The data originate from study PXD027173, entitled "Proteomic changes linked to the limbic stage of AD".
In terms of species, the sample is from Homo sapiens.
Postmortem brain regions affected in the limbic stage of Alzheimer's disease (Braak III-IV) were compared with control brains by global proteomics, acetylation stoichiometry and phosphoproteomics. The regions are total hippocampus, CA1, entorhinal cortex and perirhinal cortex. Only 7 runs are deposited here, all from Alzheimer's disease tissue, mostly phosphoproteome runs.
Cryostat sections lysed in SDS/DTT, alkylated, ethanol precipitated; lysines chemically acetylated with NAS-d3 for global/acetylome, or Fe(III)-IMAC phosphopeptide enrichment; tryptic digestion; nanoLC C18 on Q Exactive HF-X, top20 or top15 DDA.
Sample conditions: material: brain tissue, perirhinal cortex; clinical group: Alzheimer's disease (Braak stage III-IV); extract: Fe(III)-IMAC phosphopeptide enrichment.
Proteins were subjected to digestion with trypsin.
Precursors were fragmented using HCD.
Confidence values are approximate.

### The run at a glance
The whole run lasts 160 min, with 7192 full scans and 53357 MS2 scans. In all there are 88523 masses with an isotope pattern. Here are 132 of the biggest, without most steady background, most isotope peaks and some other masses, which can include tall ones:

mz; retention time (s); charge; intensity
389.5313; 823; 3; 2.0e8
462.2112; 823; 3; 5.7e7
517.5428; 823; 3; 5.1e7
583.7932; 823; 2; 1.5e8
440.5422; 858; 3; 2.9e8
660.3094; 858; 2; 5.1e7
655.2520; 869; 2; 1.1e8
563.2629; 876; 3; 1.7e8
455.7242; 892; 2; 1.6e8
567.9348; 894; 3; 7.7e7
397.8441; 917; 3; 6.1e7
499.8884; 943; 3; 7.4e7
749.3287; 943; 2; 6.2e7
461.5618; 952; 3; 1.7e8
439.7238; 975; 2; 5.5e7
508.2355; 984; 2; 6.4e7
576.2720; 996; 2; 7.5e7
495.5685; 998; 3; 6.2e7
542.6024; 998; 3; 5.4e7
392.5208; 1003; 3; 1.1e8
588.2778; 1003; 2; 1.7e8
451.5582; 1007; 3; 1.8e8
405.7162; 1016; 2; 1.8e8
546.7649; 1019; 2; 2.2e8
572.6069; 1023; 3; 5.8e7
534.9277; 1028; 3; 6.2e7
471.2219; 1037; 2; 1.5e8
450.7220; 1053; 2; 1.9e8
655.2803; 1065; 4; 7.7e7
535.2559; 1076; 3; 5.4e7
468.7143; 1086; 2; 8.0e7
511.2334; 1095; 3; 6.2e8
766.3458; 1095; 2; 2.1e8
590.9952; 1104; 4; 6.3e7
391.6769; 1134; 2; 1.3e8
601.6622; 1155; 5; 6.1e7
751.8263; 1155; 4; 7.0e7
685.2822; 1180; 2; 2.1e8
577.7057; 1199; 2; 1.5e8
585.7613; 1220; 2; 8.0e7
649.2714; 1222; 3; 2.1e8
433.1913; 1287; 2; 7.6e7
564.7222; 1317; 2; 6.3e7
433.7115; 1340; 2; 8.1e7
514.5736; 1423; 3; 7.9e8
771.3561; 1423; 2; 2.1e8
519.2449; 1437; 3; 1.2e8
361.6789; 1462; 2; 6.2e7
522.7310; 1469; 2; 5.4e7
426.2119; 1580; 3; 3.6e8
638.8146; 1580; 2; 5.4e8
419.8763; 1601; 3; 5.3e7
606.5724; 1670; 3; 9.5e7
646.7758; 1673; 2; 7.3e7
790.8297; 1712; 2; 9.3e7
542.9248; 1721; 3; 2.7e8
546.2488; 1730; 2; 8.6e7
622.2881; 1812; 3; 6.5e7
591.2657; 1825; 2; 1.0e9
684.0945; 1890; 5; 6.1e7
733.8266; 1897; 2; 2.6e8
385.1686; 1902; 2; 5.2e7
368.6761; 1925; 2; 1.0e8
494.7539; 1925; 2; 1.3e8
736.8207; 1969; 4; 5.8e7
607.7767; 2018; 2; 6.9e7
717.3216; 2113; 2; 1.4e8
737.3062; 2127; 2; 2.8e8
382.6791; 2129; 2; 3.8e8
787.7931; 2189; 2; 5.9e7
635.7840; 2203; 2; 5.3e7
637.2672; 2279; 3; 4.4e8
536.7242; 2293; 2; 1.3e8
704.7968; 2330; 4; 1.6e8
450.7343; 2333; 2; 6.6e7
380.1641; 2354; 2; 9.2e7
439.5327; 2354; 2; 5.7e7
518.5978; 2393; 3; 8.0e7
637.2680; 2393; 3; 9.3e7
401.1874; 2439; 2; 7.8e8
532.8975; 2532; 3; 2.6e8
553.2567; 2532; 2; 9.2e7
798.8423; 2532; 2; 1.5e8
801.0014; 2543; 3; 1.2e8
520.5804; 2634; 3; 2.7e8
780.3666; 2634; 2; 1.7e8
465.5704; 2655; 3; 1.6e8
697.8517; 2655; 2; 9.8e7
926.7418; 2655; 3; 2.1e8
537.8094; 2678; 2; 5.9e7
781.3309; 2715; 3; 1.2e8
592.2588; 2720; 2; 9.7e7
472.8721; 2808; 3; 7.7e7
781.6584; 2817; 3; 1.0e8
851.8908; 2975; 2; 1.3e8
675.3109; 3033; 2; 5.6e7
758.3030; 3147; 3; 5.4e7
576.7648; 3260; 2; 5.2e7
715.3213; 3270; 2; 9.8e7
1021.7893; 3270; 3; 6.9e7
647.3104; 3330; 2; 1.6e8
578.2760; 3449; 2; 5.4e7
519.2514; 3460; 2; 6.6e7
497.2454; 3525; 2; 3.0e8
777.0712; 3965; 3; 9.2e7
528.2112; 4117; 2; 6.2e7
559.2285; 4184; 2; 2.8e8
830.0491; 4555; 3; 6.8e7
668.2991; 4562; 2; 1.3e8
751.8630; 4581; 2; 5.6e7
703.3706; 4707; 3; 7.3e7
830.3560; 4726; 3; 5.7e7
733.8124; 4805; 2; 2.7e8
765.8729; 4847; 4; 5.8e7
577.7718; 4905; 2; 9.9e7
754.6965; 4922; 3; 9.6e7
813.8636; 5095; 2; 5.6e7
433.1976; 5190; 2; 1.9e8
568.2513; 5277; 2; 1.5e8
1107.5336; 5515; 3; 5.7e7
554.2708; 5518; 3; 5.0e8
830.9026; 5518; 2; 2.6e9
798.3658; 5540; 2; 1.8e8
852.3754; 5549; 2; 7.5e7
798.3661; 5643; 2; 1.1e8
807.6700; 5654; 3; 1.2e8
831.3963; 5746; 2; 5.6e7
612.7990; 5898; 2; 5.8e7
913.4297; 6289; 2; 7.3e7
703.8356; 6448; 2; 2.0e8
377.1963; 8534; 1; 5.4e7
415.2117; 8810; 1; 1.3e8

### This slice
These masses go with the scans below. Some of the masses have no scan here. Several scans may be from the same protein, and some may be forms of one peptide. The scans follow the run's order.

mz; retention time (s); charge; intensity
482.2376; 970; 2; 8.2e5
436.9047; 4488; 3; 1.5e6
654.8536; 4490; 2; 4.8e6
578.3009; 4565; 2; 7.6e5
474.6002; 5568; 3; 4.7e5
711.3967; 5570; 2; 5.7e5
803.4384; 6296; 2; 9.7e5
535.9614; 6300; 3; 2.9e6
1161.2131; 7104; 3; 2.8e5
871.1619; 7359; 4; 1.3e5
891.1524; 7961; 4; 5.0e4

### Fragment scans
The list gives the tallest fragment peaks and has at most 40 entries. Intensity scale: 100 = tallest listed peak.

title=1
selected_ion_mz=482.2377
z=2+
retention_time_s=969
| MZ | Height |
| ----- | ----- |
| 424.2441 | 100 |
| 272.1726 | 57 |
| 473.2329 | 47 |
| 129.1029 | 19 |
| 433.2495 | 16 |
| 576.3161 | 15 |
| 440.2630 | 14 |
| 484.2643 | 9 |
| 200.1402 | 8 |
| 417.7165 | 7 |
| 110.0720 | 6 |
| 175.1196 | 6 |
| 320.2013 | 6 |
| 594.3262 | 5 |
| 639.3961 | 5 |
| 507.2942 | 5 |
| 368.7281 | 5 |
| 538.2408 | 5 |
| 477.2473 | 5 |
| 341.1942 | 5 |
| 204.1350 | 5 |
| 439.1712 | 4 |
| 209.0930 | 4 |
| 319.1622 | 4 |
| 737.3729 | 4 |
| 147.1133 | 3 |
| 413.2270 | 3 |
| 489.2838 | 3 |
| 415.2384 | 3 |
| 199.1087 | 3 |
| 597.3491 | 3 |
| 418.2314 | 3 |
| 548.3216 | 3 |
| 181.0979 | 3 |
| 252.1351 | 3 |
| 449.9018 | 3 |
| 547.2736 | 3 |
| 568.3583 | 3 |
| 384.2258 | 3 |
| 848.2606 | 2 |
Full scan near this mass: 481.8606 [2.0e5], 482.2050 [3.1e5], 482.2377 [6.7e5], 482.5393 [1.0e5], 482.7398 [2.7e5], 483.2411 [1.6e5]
Peptide candidates:
1) EPAKVS(ph)PR [high]
From: Synaptopodin (SYNPO, Q8N3V7)
Labelled peaks: y1+ = 175.1196, a2+ = 199.1087, int AK = 200.1402, b2-H2O+ = 209.0930, y2+ = 272.1726, y6-H3PO4++ = 320.2013, y3-H3PO4+ = 341.1942, y7-H3PO4++ = 368.7281, y7++ = 417.7165, precursor-H3PO4++ = 433.2495, y3+ = 439.1712, y4-H3PO4+ = 440.2630, precursor-H2O++ = 473.2329, b5-H2O+ = 507.2942, y4+ = 538.2408, y5-H3PO4+ = 568.3583, b6-H3PO4+ = 594.3262, y6-H3PO4+ = 639.3961, y6+ = 737.3729

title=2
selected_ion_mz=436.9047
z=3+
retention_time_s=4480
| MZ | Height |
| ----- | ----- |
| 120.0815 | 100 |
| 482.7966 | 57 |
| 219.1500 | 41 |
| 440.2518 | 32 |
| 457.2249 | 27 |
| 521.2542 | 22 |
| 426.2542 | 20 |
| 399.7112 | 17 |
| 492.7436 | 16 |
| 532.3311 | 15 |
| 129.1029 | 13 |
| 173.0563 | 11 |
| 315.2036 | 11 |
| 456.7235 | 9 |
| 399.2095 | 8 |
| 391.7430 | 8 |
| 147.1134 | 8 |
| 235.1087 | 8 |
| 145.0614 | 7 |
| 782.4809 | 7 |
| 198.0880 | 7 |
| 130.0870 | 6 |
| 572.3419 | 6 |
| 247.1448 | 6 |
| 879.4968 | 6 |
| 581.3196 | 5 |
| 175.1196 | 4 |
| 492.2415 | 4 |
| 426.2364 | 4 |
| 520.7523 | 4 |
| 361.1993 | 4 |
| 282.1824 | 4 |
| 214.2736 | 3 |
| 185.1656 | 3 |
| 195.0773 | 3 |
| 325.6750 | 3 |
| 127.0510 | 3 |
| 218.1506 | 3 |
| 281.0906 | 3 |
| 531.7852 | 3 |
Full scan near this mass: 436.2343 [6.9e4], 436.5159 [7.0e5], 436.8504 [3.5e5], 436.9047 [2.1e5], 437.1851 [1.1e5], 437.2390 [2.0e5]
Peptide candidates:
1) FVLS(ph)PIKEPAK [high]
From: Synaptopodin (SYNPO, Q8N3V7)
Labelled peaks: imm F = 120.0815, y1-H2O+ = 129.1029, y1-NH3+ = 130.0870, y1+ = 147.1134, y2+ = 218.1506, a2+ = 219.1500, b2+ = 247.1448, int LS(ph) = 281.0906, y3+ = 315.2036, y7++ = 391.7430, y4-H2O+ = 426.2364, y8-H3PO4++ = 426.2542, y9-H3PO4++ = 482.7966, y9++ = 531.7852, y10-H3PO4++ = 532.3311, y5+ = 572.3419, y10++ = 581.3196, y7+ = 782.4809

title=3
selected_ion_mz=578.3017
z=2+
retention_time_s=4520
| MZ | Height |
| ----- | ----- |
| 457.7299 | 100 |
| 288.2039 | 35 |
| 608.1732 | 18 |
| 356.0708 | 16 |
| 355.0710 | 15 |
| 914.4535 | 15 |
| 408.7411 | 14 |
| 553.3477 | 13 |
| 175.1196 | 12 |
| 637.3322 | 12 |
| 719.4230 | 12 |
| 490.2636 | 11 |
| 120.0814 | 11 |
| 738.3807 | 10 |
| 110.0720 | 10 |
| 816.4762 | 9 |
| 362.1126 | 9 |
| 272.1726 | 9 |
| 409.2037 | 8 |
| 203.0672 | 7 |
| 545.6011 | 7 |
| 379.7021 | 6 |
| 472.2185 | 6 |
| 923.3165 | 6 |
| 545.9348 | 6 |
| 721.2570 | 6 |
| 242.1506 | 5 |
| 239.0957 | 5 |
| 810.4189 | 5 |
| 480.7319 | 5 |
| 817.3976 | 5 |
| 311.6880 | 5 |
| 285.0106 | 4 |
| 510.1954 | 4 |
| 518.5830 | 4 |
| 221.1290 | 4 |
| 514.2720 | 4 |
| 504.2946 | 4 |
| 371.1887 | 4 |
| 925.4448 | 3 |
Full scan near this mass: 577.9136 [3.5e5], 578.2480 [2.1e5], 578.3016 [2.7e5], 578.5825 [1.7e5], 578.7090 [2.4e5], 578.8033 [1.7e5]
Peptide candidates:
1) GALPPS(ph)PALPR [high]
From: Synaptopodin (SYNPO, Q8N3V7)
Labelled peaks: y1+ = 175.1196, b3+ = 242.1506, y2+ = 272.1726, y6-H3PO4++ = 311.6880, int PPS(ph) = 362.1126, y8-H3PO4++ = 408.7411, y7++ = 409.2037, y8++ = 457.7299, y9++ = 514.2720, y5+ = 553.3477, y7-H3PO4+ = 719.4230, y8-H3PO4+ = 816.4762, y7+ = 817.3976, y8+ = 914.4535

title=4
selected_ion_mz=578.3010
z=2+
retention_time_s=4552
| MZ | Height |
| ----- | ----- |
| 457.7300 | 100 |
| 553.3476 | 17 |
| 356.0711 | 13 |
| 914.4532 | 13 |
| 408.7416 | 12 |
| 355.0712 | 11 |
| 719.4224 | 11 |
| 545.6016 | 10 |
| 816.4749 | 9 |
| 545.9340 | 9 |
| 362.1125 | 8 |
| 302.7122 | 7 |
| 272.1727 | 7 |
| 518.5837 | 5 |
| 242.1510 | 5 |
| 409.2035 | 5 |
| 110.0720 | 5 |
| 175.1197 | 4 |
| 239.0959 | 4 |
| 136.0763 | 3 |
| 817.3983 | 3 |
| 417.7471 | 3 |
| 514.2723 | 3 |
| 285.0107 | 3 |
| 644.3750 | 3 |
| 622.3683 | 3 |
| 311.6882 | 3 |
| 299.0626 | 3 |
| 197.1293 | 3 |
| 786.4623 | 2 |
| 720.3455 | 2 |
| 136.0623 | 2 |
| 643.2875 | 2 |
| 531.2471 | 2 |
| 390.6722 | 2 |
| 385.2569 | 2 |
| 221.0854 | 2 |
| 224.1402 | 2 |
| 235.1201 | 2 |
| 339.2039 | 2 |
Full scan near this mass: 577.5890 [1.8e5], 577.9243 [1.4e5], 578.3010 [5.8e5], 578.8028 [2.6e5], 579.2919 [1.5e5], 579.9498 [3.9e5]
Same precursor as scan 3. The peaks in common include scan 3's y1+, y2+, y5+, y7+, y7++, y8+, y8++ and y9++.
Peptide candidates:
1) GALPPS(ph)PALPR [high]
From: Synaptopodin (SYNPO, Q8N3V7)
Labelled peaks: y1+ = 175.1197, b3-H2O+ = 224.1402, b3+ = 242.1510, y2+ = 272.1727, y6-H3PO4++ = 311.6882, b4+ = 339.2039, int PPS(ph) = 362.1125, y3+ = 385.2569, y8-H3PO4++ = 408.7416, y7++ = 409.2035, y8++ = 457.7300, y9++ = 514.2723, y5+ = 553.3476, y6-H3PO4+ = 622.3683, int PPS(ph)PAL = 643.2875, y7-H3PO4+ = 719.4224, y6+ = 720.3455, y8-H3PO4+ = 816.4749, y7+ = 817.3983, y8+ = 914.4532

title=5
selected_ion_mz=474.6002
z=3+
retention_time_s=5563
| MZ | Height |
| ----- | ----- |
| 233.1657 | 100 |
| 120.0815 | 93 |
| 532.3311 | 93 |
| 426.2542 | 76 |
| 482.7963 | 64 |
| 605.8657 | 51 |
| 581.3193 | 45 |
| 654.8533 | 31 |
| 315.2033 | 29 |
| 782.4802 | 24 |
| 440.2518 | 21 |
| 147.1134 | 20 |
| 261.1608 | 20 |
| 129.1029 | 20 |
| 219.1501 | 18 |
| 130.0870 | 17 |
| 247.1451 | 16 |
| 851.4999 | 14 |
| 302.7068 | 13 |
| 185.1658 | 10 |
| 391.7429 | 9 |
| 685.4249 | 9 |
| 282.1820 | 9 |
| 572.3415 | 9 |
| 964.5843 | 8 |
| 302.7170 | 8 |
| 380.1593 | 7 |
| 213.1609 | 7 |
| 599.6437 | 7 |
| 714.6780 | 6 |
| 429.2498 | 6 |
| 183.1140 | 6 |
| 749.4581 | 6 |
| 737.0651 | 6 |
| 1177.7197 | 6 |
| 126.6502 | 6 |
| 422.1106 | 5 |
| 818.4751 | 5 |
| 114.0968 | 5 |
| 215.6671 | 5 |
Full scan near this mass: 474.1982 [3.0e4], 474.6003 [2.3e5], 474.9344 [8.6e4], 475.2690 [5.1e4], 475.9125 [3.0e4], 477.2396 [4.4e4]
Compared with scan 2, the neutral mass is about 113.09 Da heavier. The peaks in common include that scan's y1+, y3+, y5+, y7+, y7++ and y10++.
Peptide candidates:
1) LFVLS(ph)PIKEPAK [high]
From: Synaptopodin (SYNPO, Q8N3V7)
Labelled peaks: imm F = 120.0815, y1-H2O+ = 129.1029, y1-NH3+ = 130.0870, y1+ = 147.1134, int VL-CO = 185.1658, int VL = 213.1609, int FV-CO = 219.1501, a2+ = 233.1657, int FV = 247.1451, b2+ = 261.1608, y3+ = 315.2033, int VLS(ph) = 380.1593, y7++ = 391.7429, y8-H3PO4++ = 426.2542, y9-H3PO4++ = 482.7963, y10-H3PO4++ = 532.3311, y5+ = 572.3415, y10++ = 581.3193, y11-H3PO4++ = 605.8657, y11++ = 654.8533, y6+ = 685.4249, y7+ = 782.4802, y8-H3PO4+ = 851.4999, y9-H3PO4+ = 964.5843

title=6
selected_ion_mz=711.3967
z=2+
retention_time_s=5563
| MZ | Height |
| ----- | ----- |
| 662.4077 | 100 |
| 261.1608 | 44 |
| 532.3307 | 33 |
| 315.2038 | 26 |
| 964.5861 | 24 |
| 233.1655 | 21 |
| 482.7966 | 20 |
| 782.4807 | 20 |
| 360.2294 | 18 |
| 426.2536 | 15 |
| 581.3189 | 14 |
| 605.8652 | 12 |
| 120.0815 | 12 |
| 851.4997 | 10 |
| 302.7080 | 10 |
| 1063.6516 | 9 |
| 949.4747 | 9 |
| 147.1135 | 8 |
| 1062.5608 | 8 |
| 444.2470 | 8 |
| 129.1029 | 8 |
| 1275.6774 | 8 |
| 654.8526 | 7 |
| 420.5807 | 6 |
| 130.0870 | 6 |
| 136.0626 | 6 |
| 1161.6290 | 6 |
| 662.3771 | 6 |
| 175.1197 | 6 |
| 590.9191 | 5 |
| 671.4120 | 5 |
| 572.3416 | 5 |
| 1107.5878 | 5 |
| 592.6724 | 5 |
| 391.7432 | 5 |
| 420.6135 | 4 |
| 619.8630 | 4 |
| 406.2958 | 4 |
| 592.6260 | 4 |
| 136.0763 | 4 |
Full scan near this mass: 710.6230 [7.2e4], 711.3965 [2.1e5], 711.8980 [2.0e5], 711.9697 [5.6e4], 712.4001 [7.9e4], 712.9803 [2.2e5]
Same neutral mass as scan 5, in a different charge state and at about the same time. The peaks in common include that scan's b2+, y1+, y3+, y5+, y7+, y7++, y10++ and y11++.
Peptide candidates:
1) LFVLS(ph)PIKEPAK [high]
From: Synaptopodin (SYNPO, Q8N3V7)
Labelled peaks: imm F = 120.0815, y1-H2O+ = 129.1029, y1-NH3+ = 130.0870, y1+ = 147.1135, a2+ = 233.1655, b2+ = 261.1608, y3+ = 315.2038, b3+ = 360.2294, y7++ = 391.7432, y8-H3PO4++ = 426.2536, y4+ = 444.2470, y9-H3PO4++ = 482.7966, y10-H3PO4++ = 532.3307, y5+ = 572.3416, y10++ = 581.3189, y11-H3PO4++ = 605.8652, y11++ = 654.8526, precursor-H3PO4++ = 662.4077, y7+ = 782.4807, y8-H3PO4+ = 851.4997, y8+ = 949.4747, y9-H3PO4+ = 964.5861, y9+ = 1062.5608, y10-H3PO4+ = 1063.6516, b9+ = 1107.5878, y10+ = 1161.6290, b11+ = 1275.6774

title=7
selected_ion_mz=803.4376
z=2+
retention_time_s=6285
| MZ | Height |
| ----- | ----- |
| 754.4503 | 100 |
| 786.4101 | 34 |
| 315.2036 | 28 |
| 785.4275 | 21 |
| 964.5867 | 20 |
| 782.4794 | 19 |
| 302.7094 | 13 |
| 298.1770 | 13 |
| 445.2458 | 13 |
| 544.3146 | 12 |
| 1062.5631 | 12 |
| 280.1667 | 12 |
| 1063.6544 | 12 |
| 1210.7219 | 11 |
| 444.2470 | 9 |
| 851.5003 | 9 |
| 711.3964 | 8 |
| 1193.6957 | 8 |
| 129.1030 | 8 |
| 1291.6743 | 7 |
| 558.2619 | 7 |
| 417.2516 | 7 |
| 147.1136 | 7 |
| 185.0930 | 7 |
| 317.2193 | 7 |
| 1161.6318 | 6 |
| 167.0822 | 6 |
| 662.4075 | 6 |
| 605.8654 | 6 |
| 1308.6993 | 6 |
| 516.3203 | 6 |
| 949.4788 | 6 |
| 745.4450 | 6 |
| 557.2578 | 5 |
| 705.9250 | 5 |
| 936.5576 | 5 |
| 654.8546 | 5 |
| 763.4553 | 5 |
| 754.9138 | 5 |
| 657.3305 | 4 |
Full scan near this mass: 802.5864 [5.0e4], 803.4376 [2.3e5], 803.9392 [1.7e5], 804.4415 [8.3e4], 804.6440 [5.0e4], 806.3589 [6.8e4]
Compared with scan 6, the neutral mass is about 184.08 Da heavier. Recurring here: scan 6's y1+, y3+, y4+, y7+, y8+, y9+, y10+ and y11++. Shifted by that mass: scan 6's b2+ to 445.2458 (b4+ here), b3+ to 544.3146 (b5+ here), b9+ to 1291.6743 (b11+ here).
Peptide candidates:
1) PSLFVLS(ph)PIKEPAK [high]
From: Synaptopodin (SYNPO, Q8N3V7)
Labelled peaks: y1-H2O+ = 129.1030, y1+ = 147.1136, b2-H2O+ = 167.0822, b2+ = 185.0930, b3-H2O+ = 280.1667, b3+ = 298.1770, y3+ = 315.2036, a4+ = 417.2516, y4+ = 444.2470, b4+ = 445.2458, a5+ = 516.3203, b5+ = 544.3146, y11-H3PO4++ = 605.8654, y11++ = 654.8546, y12-H3PO4++ = 662.4075, y13-H3PO4++ = 705.9250, y12++ = 711.3964, precursor-H3PO4++ = 754.4503, y13++ = 754.9138, y7+ = 782.4794, y8-H3PO4+ = 851.5003, b9-H3PO4+ = 936.5576, y8+ = 949.4788, y9-H3PO4+ = 964.5867, y9+ = 1062.5631, y10-H3PO4+ = 1063.6544, y10+ = 1161.6318, b11-H3PO4+ = 1193.6957, y11-H3PO4+ = 1210.7219, b11+ = 1291.6743, y11+ = 1308.6993

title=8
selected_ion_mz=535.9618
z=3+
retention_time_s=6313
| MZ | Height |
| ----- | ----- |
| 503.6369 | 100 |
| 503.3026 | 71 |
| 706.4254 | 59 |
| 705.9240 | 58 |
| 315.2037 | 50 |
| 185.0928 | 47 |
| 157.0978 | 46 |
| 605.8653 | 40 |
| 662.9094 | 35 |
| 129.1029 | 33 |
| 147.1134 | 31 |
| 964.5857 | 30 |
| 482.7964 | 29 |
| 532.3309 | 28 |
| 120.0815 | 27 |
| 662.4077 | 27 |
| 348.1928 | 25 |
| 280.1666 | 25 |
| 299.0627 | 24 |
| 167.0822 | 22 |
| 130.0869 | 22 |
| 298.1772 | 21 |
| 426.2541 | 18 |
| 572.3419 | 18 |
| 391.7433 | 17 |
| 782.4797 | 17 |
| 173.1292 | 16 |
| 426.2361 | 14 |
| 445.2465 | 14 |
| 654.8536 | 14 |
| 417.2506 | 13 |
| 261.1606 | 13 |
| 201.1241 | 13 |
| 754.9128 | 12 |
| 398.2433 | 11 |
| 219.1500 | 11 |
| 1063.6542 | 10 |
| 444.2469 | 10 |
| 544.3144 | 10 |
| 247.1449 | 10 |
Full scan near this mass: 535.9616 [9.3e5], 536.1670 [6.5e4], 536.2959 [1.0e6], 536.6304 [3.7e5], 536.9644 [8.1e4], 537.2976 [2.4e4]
The same neutral mass as scan 7, at another charge and at about the same time. Shared peaks include that scan's b4+, b5+, y1+, y3+, y4+, y7+, y11++ and y13++.
Peptide candidates:
1) PSLFVLS(ph)PIKEPAK [high]
From: Synaptopodin (SYNPO, Q8N3V7)
Labelled peaks: imm F = 120.0815, y1-H2O+ = 129.1029, y1-NH3+ = 130.0869, y1+ = 147.1134, a2+ = 157.0978, b2-H2O+ = 167.0822, b2+ = 185.0928, y2-NH3+ = 201.1241, int FV-CO = 219.1500, int FV = 247.1449, int LF = 261.1606, b3-H2O+ = 280.1666, b3+ = 298.1772, y3+ = 315.2037, int SLF = 348.1928, y7++ = 391.7433, a4+ = 417.2506, y4-H2O+ = 426.2361, y8-H3PO4++ = 426.2541, y4+ = 444.2469, b4+ = 445.2465, y9-H3PO4++ = 482.7964, precursor-H3PO4+++ = 503.3026, precursor-H3PO4+++ 13C = 503.6369, y10-H3PO4++ = 532.3309, b5+ = 544.3144, y5+ = 572.3419, y11-H3PO4++ = 605.8653, y11++ = 654.8536, y12-H3PO4++ = 662.4077, y12-H3PO4++ 13C = 662.9094, y13-H3PO4++ = 705.9240, y13-H3PO4++ 13C = 706.4254, y13++ = 754.9128, y7+ = 782.4797, y9-H3PO4+ = 964.5857, y10-H3PO4+ = 1063.6542

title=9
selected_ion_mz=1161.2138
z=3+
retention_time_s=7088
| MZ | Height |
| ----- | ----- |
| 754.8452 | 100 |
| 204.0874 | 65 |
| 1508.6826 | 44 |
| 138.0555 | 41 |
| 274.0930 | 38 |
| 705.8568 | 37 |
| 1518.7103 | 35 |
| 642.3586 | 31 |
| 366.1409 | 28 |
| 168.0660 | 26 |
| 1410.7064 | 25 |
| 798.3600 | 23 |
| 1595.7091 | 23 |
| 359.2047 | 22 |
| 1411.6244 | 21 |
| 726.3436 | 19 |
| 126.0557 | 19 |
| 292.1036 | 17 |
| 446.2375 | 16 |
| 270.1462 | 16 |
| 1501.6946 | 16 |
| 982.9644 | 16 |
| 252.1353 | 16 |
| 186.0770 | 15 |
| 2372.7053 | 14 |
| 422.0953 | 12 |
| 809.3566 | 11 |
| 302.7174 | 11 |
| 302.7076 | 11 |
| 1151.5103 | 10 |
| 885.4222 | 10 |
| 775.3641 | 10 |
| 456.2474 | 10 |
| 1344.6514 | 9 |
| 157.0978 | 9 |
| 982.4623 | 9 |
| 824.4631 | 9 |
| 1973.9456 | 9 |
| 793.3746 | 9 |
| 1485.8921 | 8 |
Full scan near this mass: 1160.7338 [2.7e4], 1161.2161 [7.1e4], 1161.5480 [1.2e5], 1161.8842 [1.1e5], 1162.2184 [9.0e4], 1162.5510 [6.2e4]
Peptide candidates:
1) SSPGLYTSPGQDSLQPTAVSPPYGGDIS(ph)PVSPSR [fairly high]
From: Synaptopodin (SYNPO, Q8N3V7)
Labelled peaks: int PTA-H2O = 252.1353, int PTA = 270.1462, y3+ = 359.2047, y4+ = 446.2375, int PTAVS = 456.2474, y6+ = 642.3586, y14-H3PO4++ = 705.8568, y14++ = 754.8452, b8-H2O+ = 775.3641, b8+ = 793.3746, y15++ = 798.3600, y7+ = 809.3566, y8-H3PO4+ = 824.4631, y19++ = 982.4623, y19++ 13C = 982.9644, y11+ = 1151.5103, y14-H3PO4+ = 1410.7064, y13+ = 1411.6244, b15-NH3+ = 1501.6946, y14+ = 1508.6826, b15+ = 1518.7103, y15+ = 1595.7091, b20+ = 1973.9456

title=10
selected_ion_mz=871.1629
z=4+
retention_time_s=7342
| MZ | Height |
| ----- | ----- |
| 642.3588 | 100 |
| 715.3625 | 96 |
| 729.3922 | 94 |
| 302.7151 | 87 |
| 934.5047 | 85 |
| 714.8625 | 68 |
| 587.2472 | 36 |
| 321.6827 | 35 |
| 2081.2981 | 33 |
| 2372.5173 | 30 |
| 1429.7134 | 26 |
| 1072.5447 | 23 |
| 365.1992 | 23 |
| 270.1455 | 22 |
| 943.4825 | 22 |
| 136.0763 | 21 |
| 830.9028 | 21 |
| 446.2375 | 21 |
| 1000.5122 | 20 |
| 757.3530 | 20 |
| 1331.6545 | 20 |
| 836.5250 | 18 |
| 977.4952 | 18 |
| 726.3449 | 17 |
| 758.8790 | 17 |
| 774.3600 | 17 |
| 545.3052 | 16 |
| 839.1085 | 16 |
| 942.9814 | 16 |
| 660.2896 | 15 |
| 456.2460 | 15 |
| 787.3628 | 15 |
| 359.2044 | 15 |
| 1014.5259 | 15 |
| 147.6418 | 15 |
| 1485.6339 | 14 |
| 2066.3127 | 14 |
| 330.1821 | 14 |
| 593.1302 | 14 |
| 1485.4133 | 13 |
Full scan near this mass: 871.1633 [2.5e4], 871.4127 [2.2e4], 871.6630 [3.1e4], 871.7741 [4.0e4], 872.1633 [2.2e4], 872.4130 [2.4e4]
Peptide candidates:
1) SS(ph)PGLYTSPGQDSLQPTAVSPPYGGDISPVSPSR [very low]
2) SSPGLYTS(ph)PGQDSLQPTAVSPPYGGDISPVSPSR [very low]
3) S(ph)SPGLYTSPGQDSLQPTAVSPPYGGDISPVSPSR [very low]
From: Synaptopodin (SYNPO, Q8N3V7), if the peptide is right
Labelled peaks for the first candidate: imm Y = 136.0763, int PTA = 270.1455, y6++ = 321.6827, y3+ = 359.2044, y7++ = 365.1992, y4+ = 446.2375, int PTAVS = 456.2460, y5+ = 545.3052, int PPYGGD = 587.2472, y6+ = 642.3588, y14++ = 714.8625, y14++ 13C = 715.3625, y7+ = 729.3922, y10+ = 1014.5259, y13+ = 1331.6545

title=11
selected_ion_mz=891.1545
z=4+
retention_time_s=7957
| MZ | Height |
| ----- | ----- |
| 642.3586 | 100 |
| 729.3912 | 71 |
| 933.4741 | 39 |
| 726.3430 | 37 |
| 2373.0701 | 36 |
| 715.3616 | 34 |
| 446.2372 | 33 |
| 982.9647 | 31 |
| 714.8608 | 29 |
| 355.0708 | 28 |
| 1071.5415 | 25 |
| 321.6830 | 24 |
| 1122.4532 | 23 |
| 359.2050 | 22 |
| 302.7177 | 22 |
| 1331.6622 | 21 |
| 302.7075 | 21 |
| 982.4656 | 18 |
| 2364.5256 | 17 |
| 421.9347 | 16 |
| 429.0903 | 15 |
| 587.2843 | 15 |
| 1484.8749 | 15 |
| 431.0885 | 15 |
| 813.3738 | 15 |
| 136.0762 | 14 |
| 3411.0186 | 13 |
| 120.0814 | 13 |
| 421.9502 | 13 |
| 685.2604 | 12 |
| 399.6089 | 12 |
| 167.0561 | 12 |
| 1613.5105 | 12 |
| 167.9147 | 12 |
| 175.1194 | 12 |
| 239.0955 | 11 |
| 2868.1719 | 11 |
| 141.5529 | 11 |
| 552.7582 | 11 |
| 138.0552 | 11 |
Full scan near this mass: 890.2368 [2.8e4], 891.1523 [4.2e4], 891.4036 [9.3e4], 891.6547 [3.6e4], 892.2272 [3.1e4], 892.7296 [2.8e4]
Against scan 9, this peptide measures about 79.97 Da heavier. Shared peaks include scan 9's y3+, y4+, y6+ and y19++.
Peptide candidates:
1) SS(ph)PGLYTSPGQDSLQPTAVS(ph)PPYGGDISPVSPSR [low]
2) S(ph)SPGLYTSPGQDSLQPTAVS(ph)PPYGGDISPVSPSR [very low]
3) SS(ph)PGLYTSPGQDSLQPT(ph)AVSPPYGGDISPVSPSR [very low]
From: Synaptopodin (SYNPO, Q8N3V7)
Labelled peaks for the first candidate: imm Y = 136.0762, y1+ = 175.1194, y6++ = 321.6830, y3+ = 359.2050, y4+ = 446.2372, b6-H3PO4+ = 587.2843, y6+ = 642.3586, b6+ = 685.2604, y14++ = 714.8608, y14++ 13C = 715.3616, y7+ = 729.3912, y19-H3PO4++ = 933.4741, y19++ = 982.4656, y19++ 13C = 982.9647, y11+ = 1071.5415, y13+ = 1331.6622

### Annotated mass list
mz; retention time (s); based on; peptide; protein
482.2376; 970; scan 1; EPAKVS(ph)PR; SYNPO
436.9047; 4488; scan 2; FVLS(ph)PIKEPAK; SYNPO
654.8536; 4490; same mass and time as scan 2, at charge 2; FVLS(ph)PIKEPAK; SYNPO
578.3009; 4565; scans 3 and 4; GALPPS(ph)PALPR; SYNPO
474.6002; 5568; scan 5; LFVLS(ph)PIKEPAK; SYNPO
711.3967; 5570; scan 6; LFVLS(ph)PIKEPAK; SYNPO
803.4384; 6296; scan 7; PSLFVLS(ph)PIKEPAK; SYNPO
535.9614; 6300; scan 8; PSLFVLS(ph)PIKEPAK; SYNPO
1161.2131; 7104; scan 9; SSPGLYTSPGQDSLQPTAVSPPYGGDIS(ph)PVSPSR; SYNPO
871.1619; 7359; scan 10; SS(ph)PGLYTSPGQDSLQPTAVSPPYGGDISPVSPSR (only a guess); SYNPO, if the peptide is right
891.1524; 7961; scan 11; SS(ph)PGLYTSPGQDSLQPTAVS(ph)PPYGGDISPVSPSR (site uncertain); SYNPO

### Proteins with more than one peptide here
- Scans 1, 2, 3, 4, 5, 6, 7, 8, 9 and 11: 6 peptides of Synaptopodin (SYNPO, Q8N3V7). These scans cover residues 813-830, 849-859 and 863-896 of its 929 residues. Scan 10 may belong here too.